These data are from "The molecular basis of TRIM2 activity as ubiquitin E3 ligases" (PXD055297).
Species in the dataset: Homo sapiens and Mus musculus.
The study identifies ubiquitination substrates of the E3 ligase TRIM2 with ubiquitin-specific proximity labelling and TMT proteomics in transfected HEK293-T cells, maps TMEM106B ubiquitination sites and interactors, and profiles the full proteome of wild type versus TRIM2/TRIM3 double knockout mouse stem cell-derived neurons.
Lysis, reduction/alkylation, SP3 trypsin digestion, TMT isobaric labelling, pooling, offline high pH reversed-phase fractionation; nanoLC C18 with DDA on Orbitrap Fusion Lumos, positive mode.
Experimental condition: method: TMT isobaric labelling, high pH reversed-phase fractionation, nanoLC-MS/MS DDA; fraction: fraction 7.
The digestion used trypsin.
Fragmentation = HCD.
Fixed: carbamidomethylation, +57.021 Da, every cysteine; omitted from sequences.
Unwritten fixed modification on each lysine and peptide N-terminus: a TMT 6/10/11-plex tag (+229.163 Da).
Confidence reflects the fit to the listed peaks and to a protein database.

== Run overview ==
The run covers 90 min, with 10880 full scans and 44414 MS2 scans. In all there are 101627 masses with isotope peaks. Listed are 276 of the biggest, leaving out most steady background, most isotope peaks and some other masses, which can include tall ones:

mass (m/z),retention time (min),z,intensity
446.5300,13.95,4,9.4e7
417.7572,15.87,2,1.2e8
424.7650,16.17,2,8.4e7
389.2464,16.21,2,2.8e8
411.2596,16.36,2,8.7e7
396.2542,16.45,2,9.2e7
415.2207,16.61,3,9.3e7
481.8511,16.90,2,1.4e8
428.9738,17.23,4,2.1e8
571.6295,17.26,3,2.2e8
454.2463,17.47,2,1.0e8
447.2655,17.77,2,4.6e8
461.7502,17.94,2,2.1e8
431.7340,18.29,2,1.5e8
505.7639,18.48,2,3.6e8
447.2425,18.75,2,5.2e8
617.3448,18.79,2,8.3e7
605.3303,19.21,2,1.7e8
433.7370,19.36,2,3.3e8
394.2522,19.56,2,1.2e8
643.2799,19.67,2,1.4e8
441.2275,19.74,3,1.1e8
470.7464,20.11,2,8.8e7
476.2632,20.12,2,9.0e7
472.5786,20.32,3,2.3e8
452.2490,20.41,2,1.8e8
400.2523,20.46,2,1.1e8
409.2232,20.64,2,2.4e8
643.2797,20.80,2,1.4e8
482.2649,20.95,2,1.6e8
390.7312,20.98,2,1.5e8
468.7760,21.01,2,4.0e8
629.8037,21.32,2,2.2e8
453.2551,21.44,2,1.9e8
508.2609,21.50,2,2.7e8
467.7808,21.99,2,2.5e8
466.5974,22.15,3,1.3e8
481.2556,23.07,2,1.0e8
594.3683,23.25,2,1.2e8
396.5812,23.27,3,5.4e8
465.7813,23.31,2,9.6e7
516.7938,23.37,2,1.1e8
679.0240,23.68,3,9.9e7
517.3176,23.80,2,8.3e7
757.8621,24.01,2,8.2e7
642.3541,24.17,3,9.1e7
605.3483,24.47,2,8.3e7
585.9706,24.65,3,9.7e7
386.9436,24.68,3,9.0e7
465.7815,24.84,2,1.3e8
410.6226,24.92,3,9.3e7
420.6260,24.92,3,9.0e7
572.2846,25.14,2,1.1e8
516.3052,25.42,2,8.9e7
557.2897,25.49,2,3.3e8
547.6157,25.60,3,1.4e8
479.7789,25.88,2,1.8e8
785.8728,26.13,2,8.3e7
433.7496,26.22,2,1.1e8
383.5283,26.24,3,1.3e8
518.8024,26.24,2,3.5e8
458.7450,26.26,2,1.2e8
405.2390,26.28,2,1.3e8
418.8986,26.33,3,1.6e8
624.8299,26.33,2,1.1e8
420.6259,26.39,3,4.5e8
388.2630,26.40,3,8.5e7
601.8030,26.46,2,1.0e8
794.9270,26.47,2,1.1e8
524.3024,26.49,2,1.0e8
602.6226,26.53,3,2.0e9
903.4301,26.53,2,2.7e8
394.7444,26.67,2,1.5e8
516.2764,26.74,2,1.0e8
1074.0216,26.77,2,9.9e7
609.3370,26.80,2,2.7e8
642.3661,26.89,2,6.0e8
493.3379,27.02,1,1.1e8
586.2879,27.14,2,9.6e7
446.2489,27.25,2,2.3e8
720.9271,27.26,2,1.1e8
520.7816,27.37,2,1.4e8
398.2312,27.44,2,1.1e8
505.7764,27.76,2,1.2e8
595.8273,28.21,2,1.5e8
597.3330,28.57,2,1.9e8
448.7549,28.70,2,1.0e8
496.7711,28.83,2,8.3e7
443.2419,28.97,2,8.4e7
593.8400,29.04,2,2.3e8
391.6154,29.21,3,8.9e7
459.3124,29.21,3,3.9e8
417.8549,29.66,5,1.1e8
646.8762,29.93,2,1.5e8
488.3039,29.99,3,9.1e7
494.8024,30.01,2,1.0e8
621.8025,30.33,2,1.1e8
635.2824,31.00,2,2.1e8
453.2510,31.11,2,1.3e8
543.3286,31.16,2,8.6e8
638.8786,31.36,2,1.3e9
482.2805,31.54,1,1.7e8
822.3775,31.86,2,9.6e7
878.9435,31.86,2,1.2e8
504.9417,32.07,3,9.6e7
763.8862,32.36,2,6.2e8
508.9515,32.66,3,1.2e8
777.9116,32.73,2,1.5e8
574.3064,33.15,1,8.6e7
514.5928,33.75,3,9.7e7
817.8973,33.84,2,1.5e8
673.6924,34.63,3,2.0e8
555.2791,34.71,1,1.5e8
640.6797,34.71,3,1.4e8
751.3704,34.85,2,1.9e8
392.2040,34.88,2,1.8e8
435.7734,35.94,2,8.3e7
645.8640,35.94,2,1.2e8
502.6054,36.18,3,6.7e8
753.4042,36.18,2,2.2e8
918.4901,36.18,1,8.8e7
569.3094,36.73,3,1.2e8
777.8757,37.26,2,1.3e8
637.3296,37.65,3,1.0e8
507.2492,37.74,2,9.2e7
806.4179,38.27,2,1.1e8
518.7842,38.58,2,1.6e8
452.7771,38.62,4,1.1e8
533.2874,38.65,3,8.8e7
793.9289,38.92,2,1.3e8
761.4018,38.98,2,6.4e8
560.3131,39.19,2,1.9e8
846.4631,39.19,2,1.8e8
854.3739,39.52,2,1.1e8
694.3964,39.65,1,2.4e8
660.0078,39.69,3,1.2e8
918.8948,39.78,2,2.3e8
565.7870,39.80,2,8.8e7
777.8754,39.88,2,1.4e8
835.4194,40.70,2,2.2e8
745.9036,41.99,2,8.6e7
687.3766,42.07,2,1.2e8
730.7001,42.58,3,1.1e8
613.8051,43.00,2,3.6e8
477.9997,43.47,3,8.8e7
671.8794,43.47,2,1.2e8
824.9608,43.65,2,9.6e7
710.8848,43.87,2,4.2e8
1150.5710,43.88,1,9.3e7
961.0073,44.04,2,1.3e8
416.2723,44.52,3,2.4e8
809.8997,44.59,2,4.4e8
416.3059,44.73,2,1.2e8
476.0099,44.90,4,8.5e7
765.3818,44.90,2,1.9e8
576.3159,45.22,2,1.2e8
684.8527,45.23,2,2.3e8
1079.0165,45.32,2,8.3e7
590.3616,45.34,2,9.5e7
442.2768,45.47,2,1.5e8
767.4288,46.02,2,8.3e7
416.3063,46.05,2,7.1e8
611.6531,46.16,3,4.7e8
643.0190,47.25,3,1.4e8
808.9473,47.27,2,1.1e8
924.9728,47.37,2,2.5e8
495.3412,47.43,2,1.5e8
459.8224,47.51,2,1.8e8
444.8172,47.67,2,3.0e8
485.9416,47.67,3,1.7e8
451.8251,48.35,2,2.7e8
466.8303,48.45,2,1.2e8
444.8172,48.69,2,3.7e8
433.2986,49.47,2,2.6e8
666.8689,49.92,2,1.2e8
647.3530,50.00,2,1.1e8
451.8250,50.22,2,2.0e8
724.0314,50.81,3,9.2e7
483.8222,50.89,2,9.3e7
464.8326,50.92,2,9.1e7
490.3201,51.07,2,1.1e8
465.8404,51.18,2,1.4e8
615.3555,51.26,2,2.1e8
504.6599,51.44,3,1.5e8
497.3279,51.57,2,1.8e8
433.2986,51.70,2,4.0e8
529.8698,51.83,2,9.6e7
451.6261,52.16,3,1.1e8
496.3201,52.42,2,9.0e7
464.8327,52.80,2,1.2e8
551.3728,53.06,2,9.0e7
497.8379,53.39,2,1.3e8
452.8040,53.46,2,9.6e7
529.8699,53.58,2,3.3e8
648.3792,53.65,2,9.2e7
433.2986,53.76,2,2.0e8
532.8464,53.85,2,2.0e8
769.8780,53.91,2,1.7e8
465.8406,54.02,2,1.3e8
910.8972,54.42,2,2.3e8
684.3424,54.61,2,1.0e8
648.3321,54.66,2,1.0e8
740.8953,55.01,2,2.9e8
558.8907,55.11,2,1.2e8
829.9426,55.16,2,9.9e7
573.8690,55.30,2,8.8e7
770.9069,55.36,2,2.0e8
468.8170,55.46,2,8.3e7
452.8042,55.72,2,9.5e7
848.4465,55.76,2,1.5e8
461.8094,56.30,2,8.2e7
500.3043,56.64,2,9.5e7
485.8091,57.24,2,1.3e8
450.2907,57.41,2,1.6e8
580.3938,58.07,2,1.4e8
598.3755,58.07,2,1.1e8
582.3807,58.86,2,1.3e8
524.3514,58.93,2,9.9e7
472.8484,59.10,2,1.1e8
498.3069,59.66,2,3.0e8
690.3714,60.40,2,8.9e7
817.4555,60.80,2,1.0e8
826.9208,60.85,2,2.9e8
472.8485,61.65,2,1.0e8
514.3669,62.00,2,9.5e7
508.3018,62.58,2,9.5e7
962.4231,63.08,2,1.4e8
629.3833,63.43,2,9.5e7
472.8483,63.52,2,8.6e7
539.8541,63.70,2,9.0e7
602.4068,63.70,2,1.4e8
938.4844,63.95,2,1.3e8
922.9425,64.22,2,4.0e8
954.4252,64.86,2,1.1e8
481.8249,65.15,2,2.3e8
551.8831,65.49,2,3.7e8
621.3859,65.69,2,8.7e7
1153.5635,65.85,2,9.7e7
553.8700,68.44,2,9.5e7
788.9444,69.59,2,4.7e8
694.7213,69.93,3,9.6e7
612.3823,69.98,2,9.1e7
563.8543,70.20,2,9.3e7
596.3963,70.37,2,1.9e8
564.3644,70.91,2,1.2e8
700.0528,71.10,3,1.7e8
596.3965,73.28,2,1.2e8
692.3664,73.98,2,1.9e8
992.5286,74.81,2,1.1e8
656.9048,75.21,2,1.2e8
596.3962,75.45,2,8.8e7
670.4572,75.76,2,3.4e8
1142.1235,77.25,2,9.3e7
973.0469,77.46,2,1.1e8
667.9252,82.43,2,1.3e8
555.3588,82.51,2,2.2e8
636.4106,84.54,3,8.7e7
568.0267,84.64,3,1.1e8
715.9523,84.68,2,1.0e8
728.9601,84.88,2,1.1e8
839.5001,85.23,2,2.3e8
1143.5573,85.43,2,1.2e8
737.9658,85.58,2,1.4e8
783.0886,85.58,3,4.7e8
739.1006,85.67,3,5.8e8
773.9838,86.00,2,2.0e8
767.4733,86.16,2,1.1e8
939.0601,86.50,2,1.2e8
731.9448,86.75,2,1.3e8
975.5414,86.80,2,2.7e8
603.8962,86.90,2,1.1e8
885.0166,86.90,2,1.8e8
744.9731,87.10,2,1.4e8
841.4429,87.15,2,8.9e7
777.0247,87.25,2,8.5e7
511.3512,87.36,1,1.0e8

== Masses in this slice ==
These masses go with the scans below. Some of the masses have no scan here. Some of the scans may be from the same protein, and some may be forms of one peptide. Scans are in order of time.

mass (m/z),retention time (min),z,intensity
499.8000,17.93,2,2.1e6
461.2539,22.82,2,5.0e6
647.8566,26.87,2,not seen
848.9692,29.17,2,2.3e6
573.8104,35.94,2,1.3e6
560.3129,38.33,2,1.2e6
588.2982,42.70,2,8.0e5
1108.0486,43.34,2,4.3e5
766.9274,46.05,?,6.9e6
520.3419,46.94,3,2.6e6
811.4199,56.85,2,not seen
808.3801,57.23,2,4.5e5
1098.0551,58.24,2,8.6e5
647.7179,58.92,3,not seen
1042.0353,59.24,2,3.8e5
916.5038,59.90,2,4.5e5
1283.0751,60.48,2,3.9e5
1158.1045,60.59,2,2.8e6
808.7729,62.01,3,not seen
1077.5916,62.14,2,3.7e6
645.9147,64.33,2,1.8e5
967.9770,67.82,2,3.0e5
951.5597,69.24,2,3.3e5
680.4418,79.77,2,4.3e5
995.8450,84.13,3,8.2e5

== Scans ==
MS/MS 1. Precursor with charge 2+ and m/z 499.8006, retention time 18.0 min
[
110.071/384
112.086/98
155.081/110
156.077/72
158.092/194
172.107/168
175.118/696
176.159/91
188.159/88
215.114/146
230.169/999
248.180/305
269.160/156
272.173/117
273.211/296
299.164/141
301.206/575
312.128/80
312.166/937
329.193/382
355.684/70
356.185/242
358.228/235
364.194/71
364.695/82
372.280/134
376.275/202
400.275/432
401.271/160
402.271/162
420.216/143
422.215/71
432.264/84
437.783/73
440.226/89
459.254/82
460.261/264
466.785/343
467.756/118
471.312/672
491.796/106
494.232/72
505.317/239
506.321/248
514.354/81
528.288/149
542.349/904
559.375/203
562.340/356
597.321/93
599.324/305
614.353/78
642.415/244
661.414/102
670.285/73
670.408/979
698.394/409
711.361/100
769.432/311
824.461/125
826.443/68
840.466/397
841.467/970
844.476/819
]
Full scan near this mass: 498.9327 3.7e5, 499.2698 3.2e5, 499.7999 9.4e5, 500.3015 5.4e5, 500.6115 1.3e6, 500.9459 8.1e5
Ranked matches:
1. AVAAQPGR | 0.98
From: Histone acetyltransferase KAT5 (Kat5, Q8CHK4)
Peak assignments: 112.086: immonium R-NH3; 155.081: internal-PG; 158.092: y1-NH3; 175.118: y1; 215.114: y2-NH3; 230.169: whole tag; 273.211: a1; 301.206: b1; 312.166: y3-NH3; 329.193: y3; 372.280: a2; 400.275: b2; 440.226: y4-NH3; 471.312: b3; 514.354: a4; 528.288: y5; 542.349: b4; 599.324: y6; 642.415: a5; 670.408: b5; 698.394: y7

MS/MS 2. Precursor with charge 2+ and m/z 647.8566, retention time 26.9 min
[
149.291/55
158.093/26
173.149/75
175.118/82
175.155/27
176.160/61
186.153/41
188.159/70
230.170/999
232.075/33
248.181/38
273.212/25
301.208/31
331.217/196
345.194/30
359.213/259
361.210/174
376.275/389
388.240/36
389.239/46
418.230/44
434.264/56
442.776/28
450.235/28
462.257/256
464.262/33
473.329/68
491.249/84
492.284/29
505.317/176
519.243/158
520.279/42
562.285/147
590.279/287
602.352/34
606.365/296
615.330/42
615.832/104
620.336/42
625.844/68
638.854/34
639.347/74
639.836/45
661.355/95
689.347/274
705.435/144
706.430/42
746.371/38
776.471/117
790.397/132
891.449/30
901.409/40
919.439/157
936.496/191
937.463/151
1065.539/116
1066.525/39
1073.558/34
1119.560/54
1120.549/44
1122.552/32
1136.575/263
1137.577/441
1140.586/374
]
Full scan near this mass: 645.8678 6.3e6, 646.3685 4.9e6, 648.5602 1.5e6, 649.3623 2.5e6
Ranked matches:
1. ECAVTEK | 0.99
From: Follistatin-related protein 1 (Fstl1, Q62356)
Peak assignments: 230.170: whole tag; 232.075: internal-CA; 331.217: a1; 359.213: b1; 376.275: y1; 491.249: a2; 505.317: y2; 519.243: b2; 562.285: a3; 590.279: b3; 606.365: y3; 638.854: precursor-H2O 2+; 639.347: precursor-NH3 2+; 661.355: a4; 689.347: b4; 705.435: y4; 776.471: y5; 790.397: b5; 891.449: a6; 919.439: b6; 936.496: y6

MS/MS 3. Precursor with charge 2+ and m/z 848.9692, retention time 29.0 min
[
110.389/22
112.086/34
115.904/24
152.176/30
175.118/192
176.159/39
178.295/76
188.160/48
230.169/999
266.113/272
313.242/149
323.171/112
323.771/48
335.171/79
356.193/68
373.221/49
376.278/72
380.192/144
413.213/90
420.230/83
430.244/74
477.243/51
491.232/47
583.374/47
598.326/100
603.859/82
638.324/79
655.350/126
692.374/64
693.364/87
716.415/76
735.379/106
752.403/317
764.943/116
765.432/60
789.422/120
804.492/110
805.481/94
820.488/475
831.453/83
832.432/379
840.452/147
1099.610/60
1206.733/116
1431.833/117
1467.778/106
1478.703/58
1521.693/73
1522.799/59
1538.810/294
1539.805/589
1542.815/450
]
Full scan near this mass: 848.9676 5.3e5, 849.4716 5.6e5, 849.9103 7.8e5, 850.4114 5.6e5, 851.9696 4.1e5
Ranked matches: no confident match

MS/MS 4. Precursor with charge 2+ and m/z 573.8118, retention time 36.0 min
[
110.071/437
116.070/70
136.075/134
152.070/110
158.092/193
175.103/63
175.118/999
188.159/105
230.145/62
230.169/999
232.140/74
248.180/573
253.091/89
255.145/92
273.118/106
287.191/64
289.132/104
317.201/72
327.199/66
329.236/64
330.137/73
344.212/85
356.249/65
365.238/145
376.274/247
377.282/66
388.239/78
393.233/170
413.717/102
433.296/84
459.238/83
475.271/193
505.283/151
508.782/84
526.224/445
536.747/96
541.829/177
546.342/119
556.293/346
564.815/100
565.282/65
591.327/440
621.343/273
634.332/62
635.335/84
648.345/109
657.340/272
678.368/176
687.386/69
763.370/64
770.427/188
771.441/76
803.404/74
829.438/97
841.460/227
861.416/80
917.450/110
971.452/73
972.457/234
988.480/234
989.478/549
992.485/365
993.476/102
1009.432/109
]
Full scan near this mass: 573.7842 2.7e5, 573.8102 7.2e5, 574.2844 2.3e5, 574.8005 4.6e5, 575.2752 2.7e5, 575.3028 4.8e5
Ranked matches:
1. GGPDTLAMR | 0.99
From: Guanine nucleotide exchange factor DBS (Mcf2l, Q64096)
Peak assignments: 158.092: y1-NH3; 175.118: y1; 230.169: whole tag; 287.191: b1; 289.132: y2-NH3; 344.212: b2; 556.293: b4; 591.327: y5; 657.340: b5; 770.427: b6; 803.404: y7; 841.460: b7

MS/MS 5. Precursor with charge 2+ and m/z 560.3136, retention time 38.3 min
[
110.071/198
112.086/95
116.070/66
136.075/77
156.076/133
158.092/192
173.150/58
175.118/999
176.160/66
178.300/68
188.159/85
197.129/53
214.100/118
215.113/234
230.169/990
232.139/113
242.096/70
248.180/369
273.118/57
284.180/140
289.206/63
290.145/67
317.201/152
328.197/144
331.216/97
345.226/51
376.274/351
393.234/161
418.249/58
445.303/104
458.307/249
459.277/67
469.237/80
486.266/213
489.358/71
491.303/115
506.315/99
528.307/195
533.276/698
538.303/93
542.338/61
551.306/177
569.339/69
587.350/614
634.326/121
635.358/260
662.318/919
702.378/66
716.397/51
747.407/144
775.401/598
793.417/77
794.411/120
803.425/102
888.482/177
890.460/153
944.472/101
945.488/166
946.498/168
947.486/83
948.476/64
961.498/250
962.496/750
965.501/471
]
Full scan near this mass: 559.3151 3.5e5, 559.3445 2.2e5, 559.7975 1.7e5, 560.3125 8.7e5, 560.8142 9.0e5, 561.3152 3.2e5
Ranked matches:
1. STDEILGR | 0.99
From: Rab3 GTPase-activating protein catalytic subunit (Rab3gap1, Q80UJ7)
Peak assignments: 112.086: immonium R-NH3; 158.092: y1-NH3; 175.118: y1; 215.113: y2-NH3; 230.169: whole tag; 232.139: y2; 289.206: a1; 317.201: b1; 328.197: y3-NH3; 345.226: y3; 418.249: b2; 458.307: y4; 533.276: b3; 551.306: precursor-H2O 2+; 569.339: y5-H2O; 587.350: y5; 634.326: a4; 662.318: b4; 702.378: y6; 747.407: a5; 775.401: b5; 803.425: y7; 888.482: b6

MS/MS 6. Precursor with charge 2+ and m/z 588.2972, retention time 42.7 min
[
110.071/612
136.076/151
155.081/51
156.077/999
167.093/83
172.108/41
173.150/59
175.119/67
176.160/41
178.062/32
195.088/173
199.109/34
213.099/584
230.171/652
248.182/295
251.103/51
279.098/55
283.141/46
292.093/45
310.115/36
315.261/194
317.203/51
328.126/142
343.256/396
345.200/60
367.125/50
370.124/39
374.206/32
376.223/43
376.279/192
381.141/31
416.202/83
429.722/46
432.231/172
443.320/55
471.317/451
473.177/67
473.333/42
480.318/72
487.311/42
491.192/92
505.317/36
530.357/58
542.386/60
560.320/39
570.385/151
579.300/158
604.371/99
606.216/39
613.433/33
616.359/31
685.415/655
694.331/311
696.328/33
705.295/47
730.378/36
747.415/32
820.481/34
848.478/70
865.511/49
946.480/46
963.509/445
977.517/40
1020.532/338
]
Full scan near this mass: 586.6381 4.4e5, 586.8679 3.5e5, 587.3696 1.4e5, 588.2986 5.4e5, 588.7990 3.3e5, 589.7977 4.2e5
Ranked matches:
1. IQVDYDGH | 0.99
From: Follistatin-related protein 1 (Fstl1, Q62356)
Peak assignments: 110.071: immonium H; 136.076: immonium Y; 156.077: y1; 195.088: y2-H2O; 213.099: y2; 230.171: whole tag; 251.103: internal-DY-CO; 279.098: internal-DY; 310.115: y3-H2O; 315.261: a1; 328.126: y3; 343.256: b1; 443.320: a2; 471.317: b2; 473.177: y4-H2O; 491.192: y4; 542.386: a3; 570.385: b3; 579.300: precursor-H2O 2+; 606.216: y5; 685.415: b4; 705.295: y6; 820.481: a5; 848.478: b5; 946.480: b6-NH3; 963.509: b6; 1020.532: b7

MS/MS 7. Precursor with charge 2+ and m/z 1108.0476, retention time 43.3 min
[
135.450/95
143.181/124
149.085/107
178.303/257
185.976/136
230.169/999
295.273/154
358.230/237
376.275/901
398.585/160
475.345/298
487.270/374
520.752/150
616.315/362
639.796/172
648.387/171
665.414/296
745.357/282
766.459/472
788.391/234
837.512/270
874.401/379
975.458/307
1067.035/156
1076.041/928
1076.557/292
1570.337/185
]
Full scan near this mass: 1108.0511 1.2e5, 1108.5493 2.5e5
Ranked matches:
1. QEEEETM[Oxidation]QQATW[Trp->Kynurenin]VK | 0.90
From: Bromodomain PHD finger transcription factor (Bptf, A2A654)
Peak assignments: 230.169: whole tag; 358.230: b1; 376.275: y1; 475.345: y2; 487.270: b2; 616.315: b3; 648.387: y3-NH3; 665.414: y3; 745.357: b4; 766.459: y4; 837.512: y5; 874.401: b5; 975.458: b6

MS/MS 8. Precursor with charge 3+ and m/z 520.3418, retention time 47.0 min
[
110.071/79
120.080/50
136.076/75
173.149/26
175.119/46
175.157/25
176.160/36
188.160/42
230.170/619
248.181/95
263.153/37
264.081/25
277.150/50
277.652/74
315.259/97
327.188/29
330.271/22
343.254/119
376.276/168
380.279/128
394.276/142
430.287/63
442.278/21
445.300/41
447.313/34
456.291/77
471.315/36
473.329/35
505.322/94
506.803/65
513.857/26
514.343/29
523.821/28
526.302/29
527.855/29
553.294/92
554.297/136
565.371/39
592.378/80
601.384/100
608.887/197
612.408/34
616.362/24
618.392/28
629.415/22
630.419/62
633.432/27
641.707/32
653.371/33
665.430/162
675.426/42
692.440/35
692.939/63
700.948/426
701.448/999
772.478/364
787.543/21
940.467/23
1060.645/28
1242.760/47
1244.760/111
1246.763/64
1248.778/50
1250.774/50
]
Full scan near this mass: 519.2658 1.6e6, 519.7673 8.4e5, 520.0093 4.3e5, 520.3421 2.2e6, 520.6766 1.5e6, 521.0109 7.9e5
Ranked matches:
1. ISKPGLEK | 0.99
From: Ubiquitin carboxyl-terminal hydrolase 47 (Usp47, Q8BY87)
Peak assignments: 230.170: whole tag; 315.259: a1; 343.254: b1; 376.276: y1; 394.276: b3 2+; 430.287: b2; 471.315: b5 2+; 505.322: y2; 514.343: precursor-H2O 3+; 527.855: b6 2+; 565.371: y6 2+; 592.378: b7 2+; 608.887: y7 2+; 675.426: y4; 772.478: y5; 787.543: b3

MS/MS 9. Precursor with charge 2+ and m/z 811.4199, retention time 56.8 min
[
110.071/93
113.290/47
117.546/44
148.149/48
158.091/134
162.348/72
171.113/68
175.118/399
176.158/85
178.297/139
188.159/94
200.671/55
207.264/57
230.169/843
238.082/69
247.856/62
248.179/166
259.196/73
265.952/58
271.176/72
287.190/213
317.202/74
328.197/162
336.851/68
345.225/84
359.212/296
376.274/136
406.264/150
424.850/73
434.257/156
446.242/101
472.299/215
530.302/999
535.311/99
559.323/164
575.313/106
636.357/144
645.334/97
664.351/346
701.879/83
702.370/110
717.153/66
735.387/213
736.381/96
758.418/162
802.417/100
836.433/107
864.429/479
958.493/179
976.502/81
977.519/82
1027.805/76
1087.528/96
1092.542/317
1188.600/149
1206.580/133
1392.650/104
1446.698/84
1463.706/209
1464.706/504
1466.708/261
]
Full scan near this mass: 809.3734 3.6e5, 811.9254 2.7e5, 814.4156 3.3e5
Ranked matches:
1. GFTEAEIDNAGIR | 0.99
From: E3 ubiquitin-protein ligase makorin-3 (Mkrn3, Q60764)
Peak assignments: 158.091: y1-NH3; 171.113: internal-GI; 175.118: y1; 230.169: whole tag; 259.196: a1; 271.176: y2-NH3; 287.190: b1; 328.197: y3-NH3; 345.225: y3; 406.264: a2; 434.257: b2; 530.302: y5; 535.311: b3; 636.357: a4; 645.334: y6; 664.351: b4; 735.387: b5; 758.418: y7; 802.417: precursor-H2O 2+; 836.433: a6; 864.429: b6; 958.493: y9; 977.519: b7; 1087.528: y10; 1092.542: b8; 1188.600: y11; 1206.580: b9

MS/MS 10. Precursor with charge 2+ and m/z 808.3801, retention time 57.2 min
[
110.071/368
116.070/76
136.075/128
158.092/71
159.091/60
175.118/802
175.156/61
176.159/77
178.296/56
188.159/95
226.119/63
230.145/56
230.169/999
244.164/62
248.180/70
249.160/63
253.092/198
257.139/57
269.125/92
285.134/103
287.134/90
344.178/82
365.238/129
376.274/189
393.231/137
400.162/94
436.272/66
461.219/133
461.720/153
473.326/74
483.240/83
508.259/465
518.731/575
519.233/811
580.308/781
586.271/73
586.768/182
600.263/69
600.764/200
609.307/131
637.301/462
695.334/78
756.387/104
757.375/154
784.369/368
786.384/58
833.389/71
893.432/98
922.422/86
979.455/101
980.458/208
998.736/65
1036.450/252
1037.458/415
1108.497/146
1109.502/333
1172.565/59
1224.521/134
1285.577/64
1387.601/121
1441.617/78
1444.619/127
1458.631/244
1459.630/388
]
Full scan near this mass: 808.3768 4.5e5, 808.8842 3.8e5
Ranked matches:
1. YDEFHDYLER | 0.99
From: Ubiquitin carboxyl-terminal hydrolase 47 (Usp47, Q8BY87)
Peak assignments: 110.071: immonium H; 136.075: immonium Y; 158.092: y1-NH3; 175.118: y1; 230.169: whole tag; 253.092: internal-HD; 257.139: internal-FH-CO; 285.134: internal-FH; 287.134: y2-NH3; 365.238: a1; 393.231: b1; 400.162: internal-FHD; 461.219: b5 2+; 461.720: b5 2+ iso1; 508.259: b2; 518.731: b6 2+; 580.308: y4; 600.263: b7 2+; 609.307: a3; 637.301: b3; 695.334: y5; 784.369: b4; 979.455: y7; 1036.450: b6; 1108.497: y8

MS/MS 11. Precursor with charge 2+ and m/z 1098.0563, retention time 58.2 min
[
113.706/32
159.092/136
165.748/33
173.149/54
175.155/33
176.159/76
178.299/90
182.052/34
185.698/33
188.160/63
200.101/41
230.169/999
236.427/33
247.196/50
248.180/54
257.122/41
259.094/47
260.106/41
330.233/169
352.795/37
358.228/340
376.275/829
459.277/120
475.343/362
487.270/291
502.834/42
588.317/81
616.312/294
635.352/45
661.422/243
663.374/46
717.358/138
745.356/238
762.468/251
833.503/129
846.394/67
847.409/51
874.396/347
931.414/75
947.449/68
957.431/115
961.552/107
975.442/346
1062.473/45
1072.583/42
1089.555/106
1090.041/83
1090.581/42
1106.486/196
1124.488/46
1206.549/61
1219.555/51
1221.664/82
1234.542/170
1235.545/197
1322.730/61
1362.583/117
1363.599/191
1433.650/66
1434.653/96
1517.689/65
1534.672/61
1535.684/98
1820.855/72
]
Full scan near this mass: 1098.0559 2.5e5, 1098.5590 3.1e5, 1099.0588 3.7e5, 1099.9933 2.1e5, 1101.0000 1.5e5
Relative to scan 7, this peptide measures about 19.98 Da lighter. Recurring here: scan 7's b1, b2, b3, b4, b5, b6, y1 and y2.
Ranked matches:
1. QEEEETMQQATWVK | 0.99
From: Bromodomain PHD finger transcription factor (Bptf, A2A654)
Peak assignments: 159.092: immonium W; 200.101: internal-QA; 230.169: whole tag; 257.122: internal-QQ; 259.094: internal-EE; 260.106: internal-MQ; 330.233: a1; 358.228: b1; 376.275: y1; 459.277: a2; 475.343: y2; 487.270: b2; 588.317: a3; 616.312: b3; 661.422: y3; 717.358: a4; 745.356: b4; 762.468: y4; 833.503: y5; 874.396: b5; 947.449: a6; 957.431: b6-H2O; 975.442: b6; 1106.486: b7; 1206.549: a8; 1234.542: b8; 1235.545: b8 iso1; 1433.650: b10; 1434.653: b10 iso1; 1534.672: b11; 1535.684: b11 iso1; 1820.855: y13-NH3

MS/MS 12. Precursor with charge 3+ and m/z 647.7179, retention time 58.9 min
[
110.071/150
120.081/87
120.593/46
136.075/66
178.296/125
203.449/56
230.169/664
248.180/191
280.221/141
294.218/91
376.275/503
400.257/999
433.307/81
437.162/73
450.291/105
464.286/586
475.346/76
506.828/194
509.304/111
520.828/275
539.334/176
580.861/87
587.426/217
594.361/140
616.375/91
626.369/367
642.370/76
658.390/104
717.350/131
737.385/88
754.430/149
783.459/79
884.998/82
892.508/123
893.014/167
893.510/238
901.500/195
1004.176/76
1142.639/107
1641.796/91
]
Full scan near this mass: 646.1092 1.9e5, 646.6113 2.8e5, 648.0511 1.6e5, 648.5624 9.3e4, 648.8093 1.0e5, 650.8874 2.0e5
Ranked matches:
1. KPDQIFQSYK | 0.99
From: Ubiquitin carboxyl-terminal hydrolase 47 (Usp47, Q8BY87)
Peak assignments: 120.081: immonium F; 136.075: immonium Y; 230.169: whole tag; 294.218: b1 2+; 376.275: y1; 400.257: b3 2+; 464.286: b4 2+; 520.828: b5 2+; 539.334: y2; 587.426: b1; 594.361: b6 2+; 626.369: y3; 658.390: b7 2+; 754.430: y4; 901.500: y5; 1142.639: y7

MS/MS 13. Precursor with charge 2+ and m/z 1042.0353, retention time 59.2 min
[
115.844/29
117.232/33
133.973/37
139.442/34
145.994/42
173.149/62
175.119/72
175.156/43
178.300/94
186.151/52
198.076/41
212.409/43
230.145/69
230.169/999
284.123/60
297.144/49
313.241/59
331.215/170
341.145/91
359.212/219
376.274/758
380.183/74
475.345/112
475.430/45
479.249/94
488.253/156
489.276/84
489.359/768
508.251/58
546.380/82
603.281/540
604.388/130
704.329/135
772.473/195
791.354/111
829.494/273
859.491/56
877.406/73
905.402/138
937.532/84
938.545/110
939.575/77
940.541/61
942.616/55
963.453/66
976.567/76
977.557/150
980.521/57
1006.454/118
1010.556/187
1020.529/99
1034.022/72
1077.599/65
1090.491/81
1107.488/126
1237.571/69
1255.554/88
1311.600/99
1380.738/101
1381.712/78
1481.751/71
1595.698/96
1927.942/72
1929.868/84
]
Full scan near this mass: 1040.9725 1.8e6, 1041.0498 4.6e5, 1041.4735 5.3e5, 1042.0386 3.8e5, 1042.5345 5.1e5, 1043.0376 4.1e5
Ranked matches:
1. EEDTSNTTFGPADLK | 0.99
From: Bromodomain PHD finger transcription factor (Bptf, A2A654)
Peak assignments: 230.169: whole tag; 284.123: internal-PAD; 331.215: a1; 341.145: internal-GPAD; 359.212: b1; 376.274: y1; 488.253: b2; 489.359: y2; 603.281: b3; 604.388: y3; 704.329: b4; 772.473: y5; 791.354: b5; 829.494: y6; 877.406: a6; 905.402: b6; 976.567: y7; 1006.454: b7; 1077.599: y8; 1107.488: b8; 1311.600: b10

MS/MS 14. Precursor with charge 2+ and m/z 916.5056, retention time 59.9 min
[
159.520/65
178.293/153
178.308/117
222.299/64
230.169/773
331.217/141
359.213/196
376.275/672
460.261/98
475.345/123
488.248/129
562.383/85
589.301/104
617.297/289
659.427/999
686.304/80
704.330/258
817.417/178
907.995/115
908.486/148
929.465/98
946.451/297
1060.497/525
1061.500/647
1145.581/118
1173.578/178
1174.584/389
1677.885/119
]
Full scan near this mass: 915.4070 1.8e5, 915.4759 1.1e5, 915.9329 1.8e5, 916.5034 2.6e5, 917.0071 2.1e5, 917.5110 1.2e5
Ranked matches:
1. EEESLENIPSVK | 0.99
From: Rab3 GTPase-activating protein catalytic subunit (Rab3gap1, Q80UJ7)
Peak assignments: 230.169: whole tag; 331.217: a1; 359.213: b1; 376.275: y1; 460.261: a2; 475.345: y2; 488.248: b2; 562.383: y3; 589.301: a3; 617.297: b3; 659.427: y4; 704.330: b4; 817.417: b5; 907.995: precursor-NH3 2+; 946.451: b6; 1060.497: b7; 1061.500: b7 iso1; 1145.581: a8; 1173.578: b8

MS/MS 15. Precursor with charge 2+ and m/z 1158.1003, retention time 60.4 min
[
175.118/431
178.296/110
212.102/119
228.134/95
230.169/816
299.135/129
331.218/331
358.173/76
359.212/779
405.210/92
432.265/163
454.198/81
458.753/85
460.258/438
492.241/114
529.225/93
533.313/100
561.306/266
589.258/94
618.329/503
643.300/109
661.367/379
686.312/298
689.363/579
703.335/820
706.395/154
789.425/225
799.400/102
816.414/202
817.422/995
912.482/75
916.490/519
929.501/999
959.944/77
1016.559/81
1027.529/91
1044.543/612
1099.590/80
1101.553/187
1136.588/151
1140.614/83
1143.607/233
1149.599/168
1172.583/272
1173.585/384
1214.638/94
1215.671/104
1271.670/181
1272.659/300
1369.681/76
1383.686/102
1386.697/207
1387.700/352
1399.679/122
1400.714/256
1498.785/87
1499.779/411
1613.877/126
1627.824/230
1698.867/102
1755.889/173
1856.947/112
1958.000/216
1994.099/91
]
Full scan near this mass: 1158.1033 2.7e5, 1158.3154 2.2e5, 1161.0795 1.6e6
Ranked matches:
1. ETTGAQVQVAGDLLPNSTER | 0.99
From: Poly(rC)-binding protein 4 (Pcbp4, P57724)
Peak assignments: 175.118: y1; 212.102: internal-PN; 228.134: internal-QV; 230.169: whole tag; 299.135: internal-PNS; 331.218: a1; 358.173: internal-TGAQ; 359.212: b1; 405.210: y3; 432.265: a2; 460.258: b2; 492.241: y4; 529.225: internal-PNSTE; 533.313: a3; 561.306: b3; 589.258: y5-NH3; 618.329: b4; 661.367: a5; 686.312: y6-NH3; 689.363: b5; 703.335: y6; 789.425: a6; 799.400: b6-H2O; 816.414: y7; 817.422: b6; 912.482: y8-NH3; 916.490: b7; 929.501: y8; 1016.559: a8; 1027.529: b8-NH3; 1044.543: b8; 1101.553: y10; 1143.607: b9; 1149.599: precursor-NH3 2+; 1172.583: y11; 1173.585: y11 iso1; 1214.638: b10; 1271.670: b11; 1369.681: b12-NH3; 1386.697: b12; 1498.785: y14; 1499.779: b13

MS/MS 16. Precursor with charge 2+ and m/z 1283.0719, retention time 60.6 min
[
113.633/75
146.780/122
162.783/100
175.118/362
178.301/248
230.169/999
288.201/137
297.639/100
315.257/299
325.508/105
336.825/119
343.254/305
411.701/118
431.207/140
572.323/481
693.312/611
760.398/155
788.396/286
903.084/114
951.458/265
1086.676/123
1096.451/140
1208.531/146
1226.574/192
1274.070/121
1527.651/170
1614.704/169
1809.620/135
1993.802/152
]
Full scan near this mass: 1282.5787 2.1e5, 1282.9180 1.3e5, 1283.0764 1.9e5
Ranked matches:
1. LGGDSEYSSTLENSSDNMCIR with an M+1 precursor | 0.65
2. LGGDSEYSSTLEN[Deamidated]SSDNMCIR | 0.10
The extra dalton could be deamidation or an isotope peak.
From: Bromodomain PHD finger transcription factor (Bptf, A2A654), if the peptide is right
Peak assignments, assuming the first: 175.118: y1; 230.169: whole tag; 288.201: y2; 315.257: a1; 343.254: b1; 431.207: y3-NH3; 572.323: b4; 693.312: y5; 760.398: a6; 788.396: b6; 951.458: b7; 1096.451: y9; 1226.574: b10; 1274.070: precursor-NH3 2+

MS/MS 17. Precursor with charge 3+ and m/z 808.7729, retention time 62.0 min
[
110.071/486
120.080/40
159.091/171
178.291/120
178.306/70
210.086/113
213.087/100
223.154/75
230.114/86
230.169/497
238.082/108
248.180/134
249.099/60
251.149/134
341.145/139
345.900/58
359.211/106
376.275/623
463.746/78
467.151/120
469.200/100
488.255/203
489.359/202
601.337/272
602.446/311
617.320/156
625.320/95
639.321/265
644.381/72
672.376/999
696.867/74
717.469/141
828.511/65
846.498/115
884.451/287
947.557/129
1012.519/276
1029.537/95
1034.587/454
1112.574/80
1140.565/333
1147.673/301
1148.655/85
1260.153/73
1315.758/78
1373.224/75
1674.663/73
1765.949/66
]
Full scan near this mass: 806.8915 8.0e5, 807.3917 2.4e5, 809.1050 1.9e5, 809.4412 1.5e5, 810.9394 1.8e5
Ranked matches:
1. EELAPDQQHLSTEDLIK | 0.99
From: Centrosomal protein of 76 kDa (Cep76, Q0VEJ0)
Peak assignments: 110.071: immonium H; 213.087: internal-PD; 223.154: internal-HL-CO; 230.169: whole tag; 251.149: internal-HL; 341.145: internal-PDQ; 359.211: b1; 376.275: y1; 469.200: internal-PDQQ; 488.255: b2; 489.359: y2; 601.337: b3; 602.446: y3; 639.321: b9 2+; 644.381: a4; 672.376: b4; 717.469: y4; 828.511: y5-H2O; 846.498: y5; 884.451: b6; 947.557: y6; 1012.519: b7; 1034.587: y7; 1112.574: a8; 1140.565: b8; 1147.673: y8

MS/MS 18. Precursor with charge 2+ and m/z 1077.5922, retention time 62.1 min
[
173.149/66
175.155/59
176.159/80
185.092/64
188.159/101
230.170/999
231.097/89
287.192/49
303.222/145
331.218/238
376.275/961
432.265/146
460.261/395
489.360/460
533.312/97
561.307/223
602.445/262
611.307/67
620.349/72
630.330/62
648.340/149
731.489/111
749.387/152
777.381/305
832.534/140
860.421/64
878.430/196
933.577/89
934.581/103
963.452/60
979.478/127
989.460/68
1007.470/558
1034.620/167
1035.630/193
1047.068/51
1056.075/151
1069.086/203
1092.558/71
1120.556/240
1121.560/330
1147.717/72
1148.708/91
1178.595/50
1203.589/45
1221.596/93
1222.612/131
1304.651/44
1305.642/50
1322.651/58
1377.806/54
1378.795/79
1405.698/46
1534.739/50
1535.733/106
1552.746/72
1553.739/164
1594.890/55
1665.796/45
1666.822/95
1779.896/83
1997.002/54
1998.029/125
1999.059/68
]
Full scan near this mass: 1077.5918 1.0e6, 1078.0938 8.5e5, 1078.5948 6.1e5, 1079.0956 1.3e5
Ranked matches:
1. TETSETEITTTEIIK | 0.99
From: Bromodomain PHD finger transcription factor (Bptf, A2A654)
Peak assignments: 230.170: whole tag; 231.097: internal-ET; 303.222: a1; 331.218: b1; 376.275: y1; 432.265: a2; 460.261: b2; 489.360: y2; 533.312: a3; 561.307: b3; 602.445: y3; 620.349: a4; 630.330: b4-H2O; 648.340: b4; 731.489: y4; 749.387: a5; 777.381: b5; 832.534: y5; 860.421: b6-H2O; 878.430: b6; 933.577: y6; 934.581: y6 iso1; 979.478: a7; 989.460: b7-H2O; 1007.470: b7; 1034.620: y7; 1035.630: y7 iso1; 1069.086: precursor-NH3 2+; 1092.558: a8; 1120.556: b8; 1121.560: b8 iso1; 1147.717: y8; 1203.589: b9-H2O; 1221.596: b9; 1304.651: b10-H2O; 1322.651: b10; 1377.806: y10; 1405.698: b11-H2O; 1534.739: b12-H2O; 1552.746: b12

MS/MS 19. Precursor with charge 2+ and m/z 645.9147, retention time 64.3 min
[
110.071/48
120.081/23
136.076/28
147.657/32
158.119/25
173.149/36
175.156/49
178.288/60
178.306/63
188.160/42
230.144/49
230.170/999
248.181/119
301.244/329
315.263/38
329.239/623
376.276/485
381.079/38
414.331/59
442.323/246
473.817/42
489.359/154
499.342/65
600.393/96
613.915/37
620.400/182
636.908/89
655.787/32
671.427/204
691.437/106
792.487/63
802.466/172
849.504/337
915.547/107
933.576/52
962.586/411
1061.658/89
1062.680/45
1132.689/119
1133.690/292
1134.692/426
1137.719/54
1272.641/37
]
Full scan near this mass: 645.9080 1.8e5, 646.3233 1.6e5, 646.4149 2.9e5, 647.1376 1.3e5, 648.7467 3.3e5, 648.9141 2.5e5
Ranked matches:
1. VIGTAMIK | 0.99
From: Small ribosomal subunit protein uS17m (Mrps17, Q9CQE3)
Peak assignments: 230.170: whole tag; 301.244: a1; 329.239: b1; 376.276: y1; 414.331: a2; 442.323: b2; 489.359: y2; 499.342: b3; 600.393: b4; 620.400: y3; 636.908: precursor-H2O 2+; 671.427: b5; 691.437: y4; 792.487: y5; 802.466: b6; 849.504: y6; 915.547: b7; 962.586: y7

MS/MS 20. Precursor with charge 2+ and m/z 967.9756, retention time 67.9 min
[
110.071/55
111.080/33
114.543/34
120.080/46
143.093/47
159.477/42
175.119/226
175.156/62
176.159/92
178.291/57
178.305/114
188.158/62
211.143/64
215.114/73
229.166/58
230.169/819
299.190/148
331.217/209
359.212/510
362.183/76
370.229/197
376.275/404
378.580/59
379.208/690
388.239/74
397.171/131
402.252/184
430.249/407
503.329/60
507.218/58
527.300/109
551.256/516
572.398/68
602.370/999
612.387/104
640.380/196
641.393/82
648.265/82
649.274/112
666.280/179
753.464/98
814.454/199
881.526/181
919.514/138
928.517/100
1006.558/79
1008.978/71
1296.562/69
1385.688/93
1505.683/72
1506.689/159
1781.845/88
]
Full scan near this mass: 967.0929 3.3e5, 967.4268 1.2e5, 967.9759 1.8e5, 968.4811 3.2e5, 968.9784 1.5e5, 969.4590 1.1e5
Ranked matches:
1. EAPILQMEQN[Deamidated]GDFGR | 0.90
From: La-related protein 4 (Larp4, Q8BWW4)
Peak assignments: 120.080: immonium F; 175.119: y1; 211.143: internal-PI; 215.114: y2-NH3; 230.169: whole tag; 331.217: a1; 359.212: b1; 362.183: y3-NH3; 379.208: y3; 402.252: a2; 430.249: b2; 527.300: b3; 551.256: y5; 612.387: a4; 640.380: b4; 648.265: y6-H2O; 666.280: y6; 753.464: b5; 881.526: b6; 1505.683: y13

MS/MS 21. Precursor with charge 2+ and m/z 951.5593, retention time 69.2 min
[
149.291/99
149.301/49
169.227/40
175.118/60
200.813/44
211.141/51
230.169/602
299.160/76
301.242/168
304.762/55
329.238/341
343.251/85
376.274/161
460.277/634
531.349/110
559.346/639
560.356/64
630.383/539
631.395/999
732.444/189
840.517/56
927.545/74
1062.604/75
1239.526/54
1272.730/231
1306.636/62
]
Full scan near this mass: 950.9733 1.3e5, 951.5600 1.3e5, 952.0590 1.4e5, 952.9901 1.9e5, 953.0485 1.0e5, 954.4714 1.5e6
Ranked matches:
1. VMVAPLSGSVTPGTK | 0.99
From: Bromodomain PHD finger transcription factor (Bptf, A2A654)
Peak assignments: 230.169: whole tag; 301.242: a1; 329.238: b1; 376.274: y1; 460.277: b2; 531.349: a3; 559.346: b3; 630.383: b4; 631.395: y4; 732.444: y5; 840.517: b6; 927.545: b7; 1062.604: y9; 1272.730: y11

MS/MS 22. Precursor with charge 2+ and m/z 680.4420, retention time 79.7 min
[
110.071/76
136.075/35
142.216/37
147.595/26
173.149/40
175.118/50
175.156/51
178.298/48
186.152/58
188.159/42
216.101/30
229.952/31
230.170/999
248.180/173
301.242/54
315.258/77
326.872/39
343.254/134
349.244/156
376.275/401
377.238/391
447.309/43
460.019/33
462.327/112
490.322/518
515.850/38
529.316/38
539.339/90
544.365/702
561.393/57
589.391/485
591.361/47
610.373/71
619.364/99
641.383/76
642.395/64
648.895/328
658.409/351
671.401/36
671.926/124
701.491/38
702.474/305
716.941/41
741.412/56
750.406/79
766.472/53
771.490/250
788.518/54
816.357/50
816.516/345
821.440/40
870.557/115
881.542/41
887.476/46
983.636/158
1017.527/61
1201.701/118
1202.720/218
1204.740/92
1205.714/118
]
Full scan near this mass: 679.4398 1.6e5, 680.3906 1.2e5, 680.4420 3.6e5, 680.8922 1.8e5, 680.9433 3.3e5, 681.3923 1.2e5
Ranked matches:
1. FLVLNPAK | 0.99
From: MAP/microtubule affinity-regulating kinase 4 (Mark4, Q8CIP4)
Peak assignments: 230.170: whole tag; 349.244: a1; 376.275: y1; 377.238: b1; 447.309: y2; 462.327: a2; 490.322: b2; 544.365: y3; 561.393: a3; 589.391: b3; 641.383: y4-NH3; 658.409: y4; 671.926: precursor-NH3 2+; 702.474: b4; 771.490: y5; 788.518: a5; 816.516: b5; 870.557: y6; 983.636: y7
Further peaks fit a co-eluting peptide: LFEMAYK (2+), giving 539.339: y2; 610.373: y3; 619.364: b3; 741.412: y4; 750.406: b4; 821.440: b5; 1017.527: y6

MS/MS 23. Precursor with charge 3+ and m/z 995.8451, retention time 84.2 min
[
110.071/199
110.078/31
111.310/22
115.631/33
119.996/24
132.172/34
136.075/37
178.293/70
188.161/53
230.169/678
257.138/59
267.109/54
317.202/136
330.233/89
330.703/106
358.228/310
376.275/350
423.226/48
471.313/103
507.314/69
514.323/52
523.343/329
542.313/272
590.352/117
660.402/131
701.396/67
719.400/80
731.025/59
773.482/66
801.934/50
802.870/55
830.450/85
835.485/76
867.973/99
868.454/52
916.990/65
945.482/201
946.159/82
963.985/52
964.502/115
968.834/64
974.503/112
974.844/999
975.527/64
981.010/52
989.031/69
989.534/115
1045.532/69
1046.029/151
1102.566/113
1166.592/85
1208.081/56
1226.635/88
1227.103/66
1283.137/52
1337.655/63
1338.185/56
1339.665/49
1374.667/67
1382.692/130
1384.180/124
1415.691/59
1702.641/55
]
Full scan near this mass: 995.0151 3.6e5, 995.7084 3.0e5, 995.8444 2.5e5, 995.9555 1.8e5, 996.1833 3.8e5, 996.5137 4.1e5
Ranked matches:
1. QITEEDLEGKTEEEIEM[Oxidation]MK | 0.95
From: U4/U6.U5 small nuclear ribonucleoprotein 27 kDa protein (Snrnp27, Q8K194)
Peak assignments: 230.169: whole tag; 330.233: a1; 358.228: b1; 376.275: y1; 471.313: b2; 507.314: y2; 590.352: y3-CH4SO; 701.396: b4; 719.400: y4-CH4SO; 830.450: b5; 945.482: b6; 964.502: y12 2+; 981.010: b13 2+; 1045.532: b14 2+; 1046.029: b14 2+ iso1; 1166.592: b16 2+

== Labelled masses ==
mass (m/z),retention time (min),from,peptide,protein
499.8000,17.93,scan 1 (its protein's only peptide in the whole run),AVAAQPGR,Kat5 (rests on one peptide)
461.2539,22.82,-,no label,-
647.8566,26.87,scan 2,ECAVTEK,Fstl1
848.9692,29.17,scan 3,no label,-
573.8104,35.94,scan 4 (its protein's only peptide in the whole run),GGPDTLAMR,Mcf2l (rests on one peptide)
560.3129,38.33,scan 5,STDEILGR,Rab3gap1
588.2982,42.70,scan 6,IQVDYDGH,Fstl1
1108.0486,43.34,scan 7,QEEEETM[Oxidation]QQATW[Trp->Kynurenin]VK,Bptf
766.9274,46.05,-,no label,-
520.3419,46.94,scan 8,ISKPGLEK,Usp47
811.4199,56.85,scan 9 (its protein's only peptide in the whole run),GFTEAEIDNAGIR,Mkrn3 (rests on one peptide)
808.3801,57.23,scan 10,YDEFHDYLER,Usp47
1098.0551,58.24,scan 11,QEEEETMQQATWVK,Bptf
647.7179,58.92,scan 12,KPDQIFQSYK,Usp47
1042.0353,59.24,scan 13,EEDTSNTTFGPADLK,Bptf
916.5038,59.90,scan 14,EEESLENIPSVK,Rab3gap1
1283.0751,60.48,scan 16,LGGDSEYSSTLENSSDNMCIR with an M+1 precursor (uncertain),"Bptf, if the peptide is right"
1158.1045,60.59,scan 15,ETTGAQVQVAGDLLPNSTER,Pcbp4
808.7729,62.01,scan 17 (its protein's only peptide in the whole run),EELAPDQQHLSTEDLIK,Cep76 (rests on one peptide)
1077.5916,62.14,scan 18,TETSETEITTTEIIK,Bptf
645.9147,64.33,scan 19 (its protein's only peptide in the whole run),VIGTAMIK,Mrps17 (rests on one peptide)
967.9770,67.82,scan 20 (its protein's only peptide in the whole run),EAPILQMEQN[Deamidated]GDFGR,Larp4 (rests on one peptide)
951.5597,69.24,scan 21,VMVAPLSGSVTPGTK,Bptf
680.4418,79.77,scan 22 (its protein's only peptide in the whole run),FLVLNPAK,Mark4 (rests on one peptide)
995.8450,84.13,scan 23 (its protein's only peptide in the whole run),QITEEDLEGKTEEEIEM[Oxidation]MK,Snrnp27 (rests on one peptide)

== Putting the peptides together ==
- Scans 2 and 6: 2 peptides of Follistatin-related protein 1 (Fstl1, Q62356). These scans cover residues 39-45 and 88-95 of its 306 residues.
- Scans 5 and 14: 2 peptides of Rab3 GTPase-activating protein catalytic subunit (Rab3gap1, Q80UJ7). These scans cover residues 340-347 and 794-805 of its 981 residues.
- Scans 7, 11, 13, 18 and 21: 4 peptides of Bromodomain PHD finger transcription factor (Bptf, A2A654). These scans cover residues 309-323, 1008-1021, 1936-1950 and 2076-2090 of its 3036 residues. Scan 16 may belong here too.
- Scans 8, 10 and 12: 3 peptides of Ubiquitin carboxyl-terminal hydrolase 47 (Usp47, Q8BY87). These scans cover residues 475-482, 661-670 and 701-710 of its 1376 residues.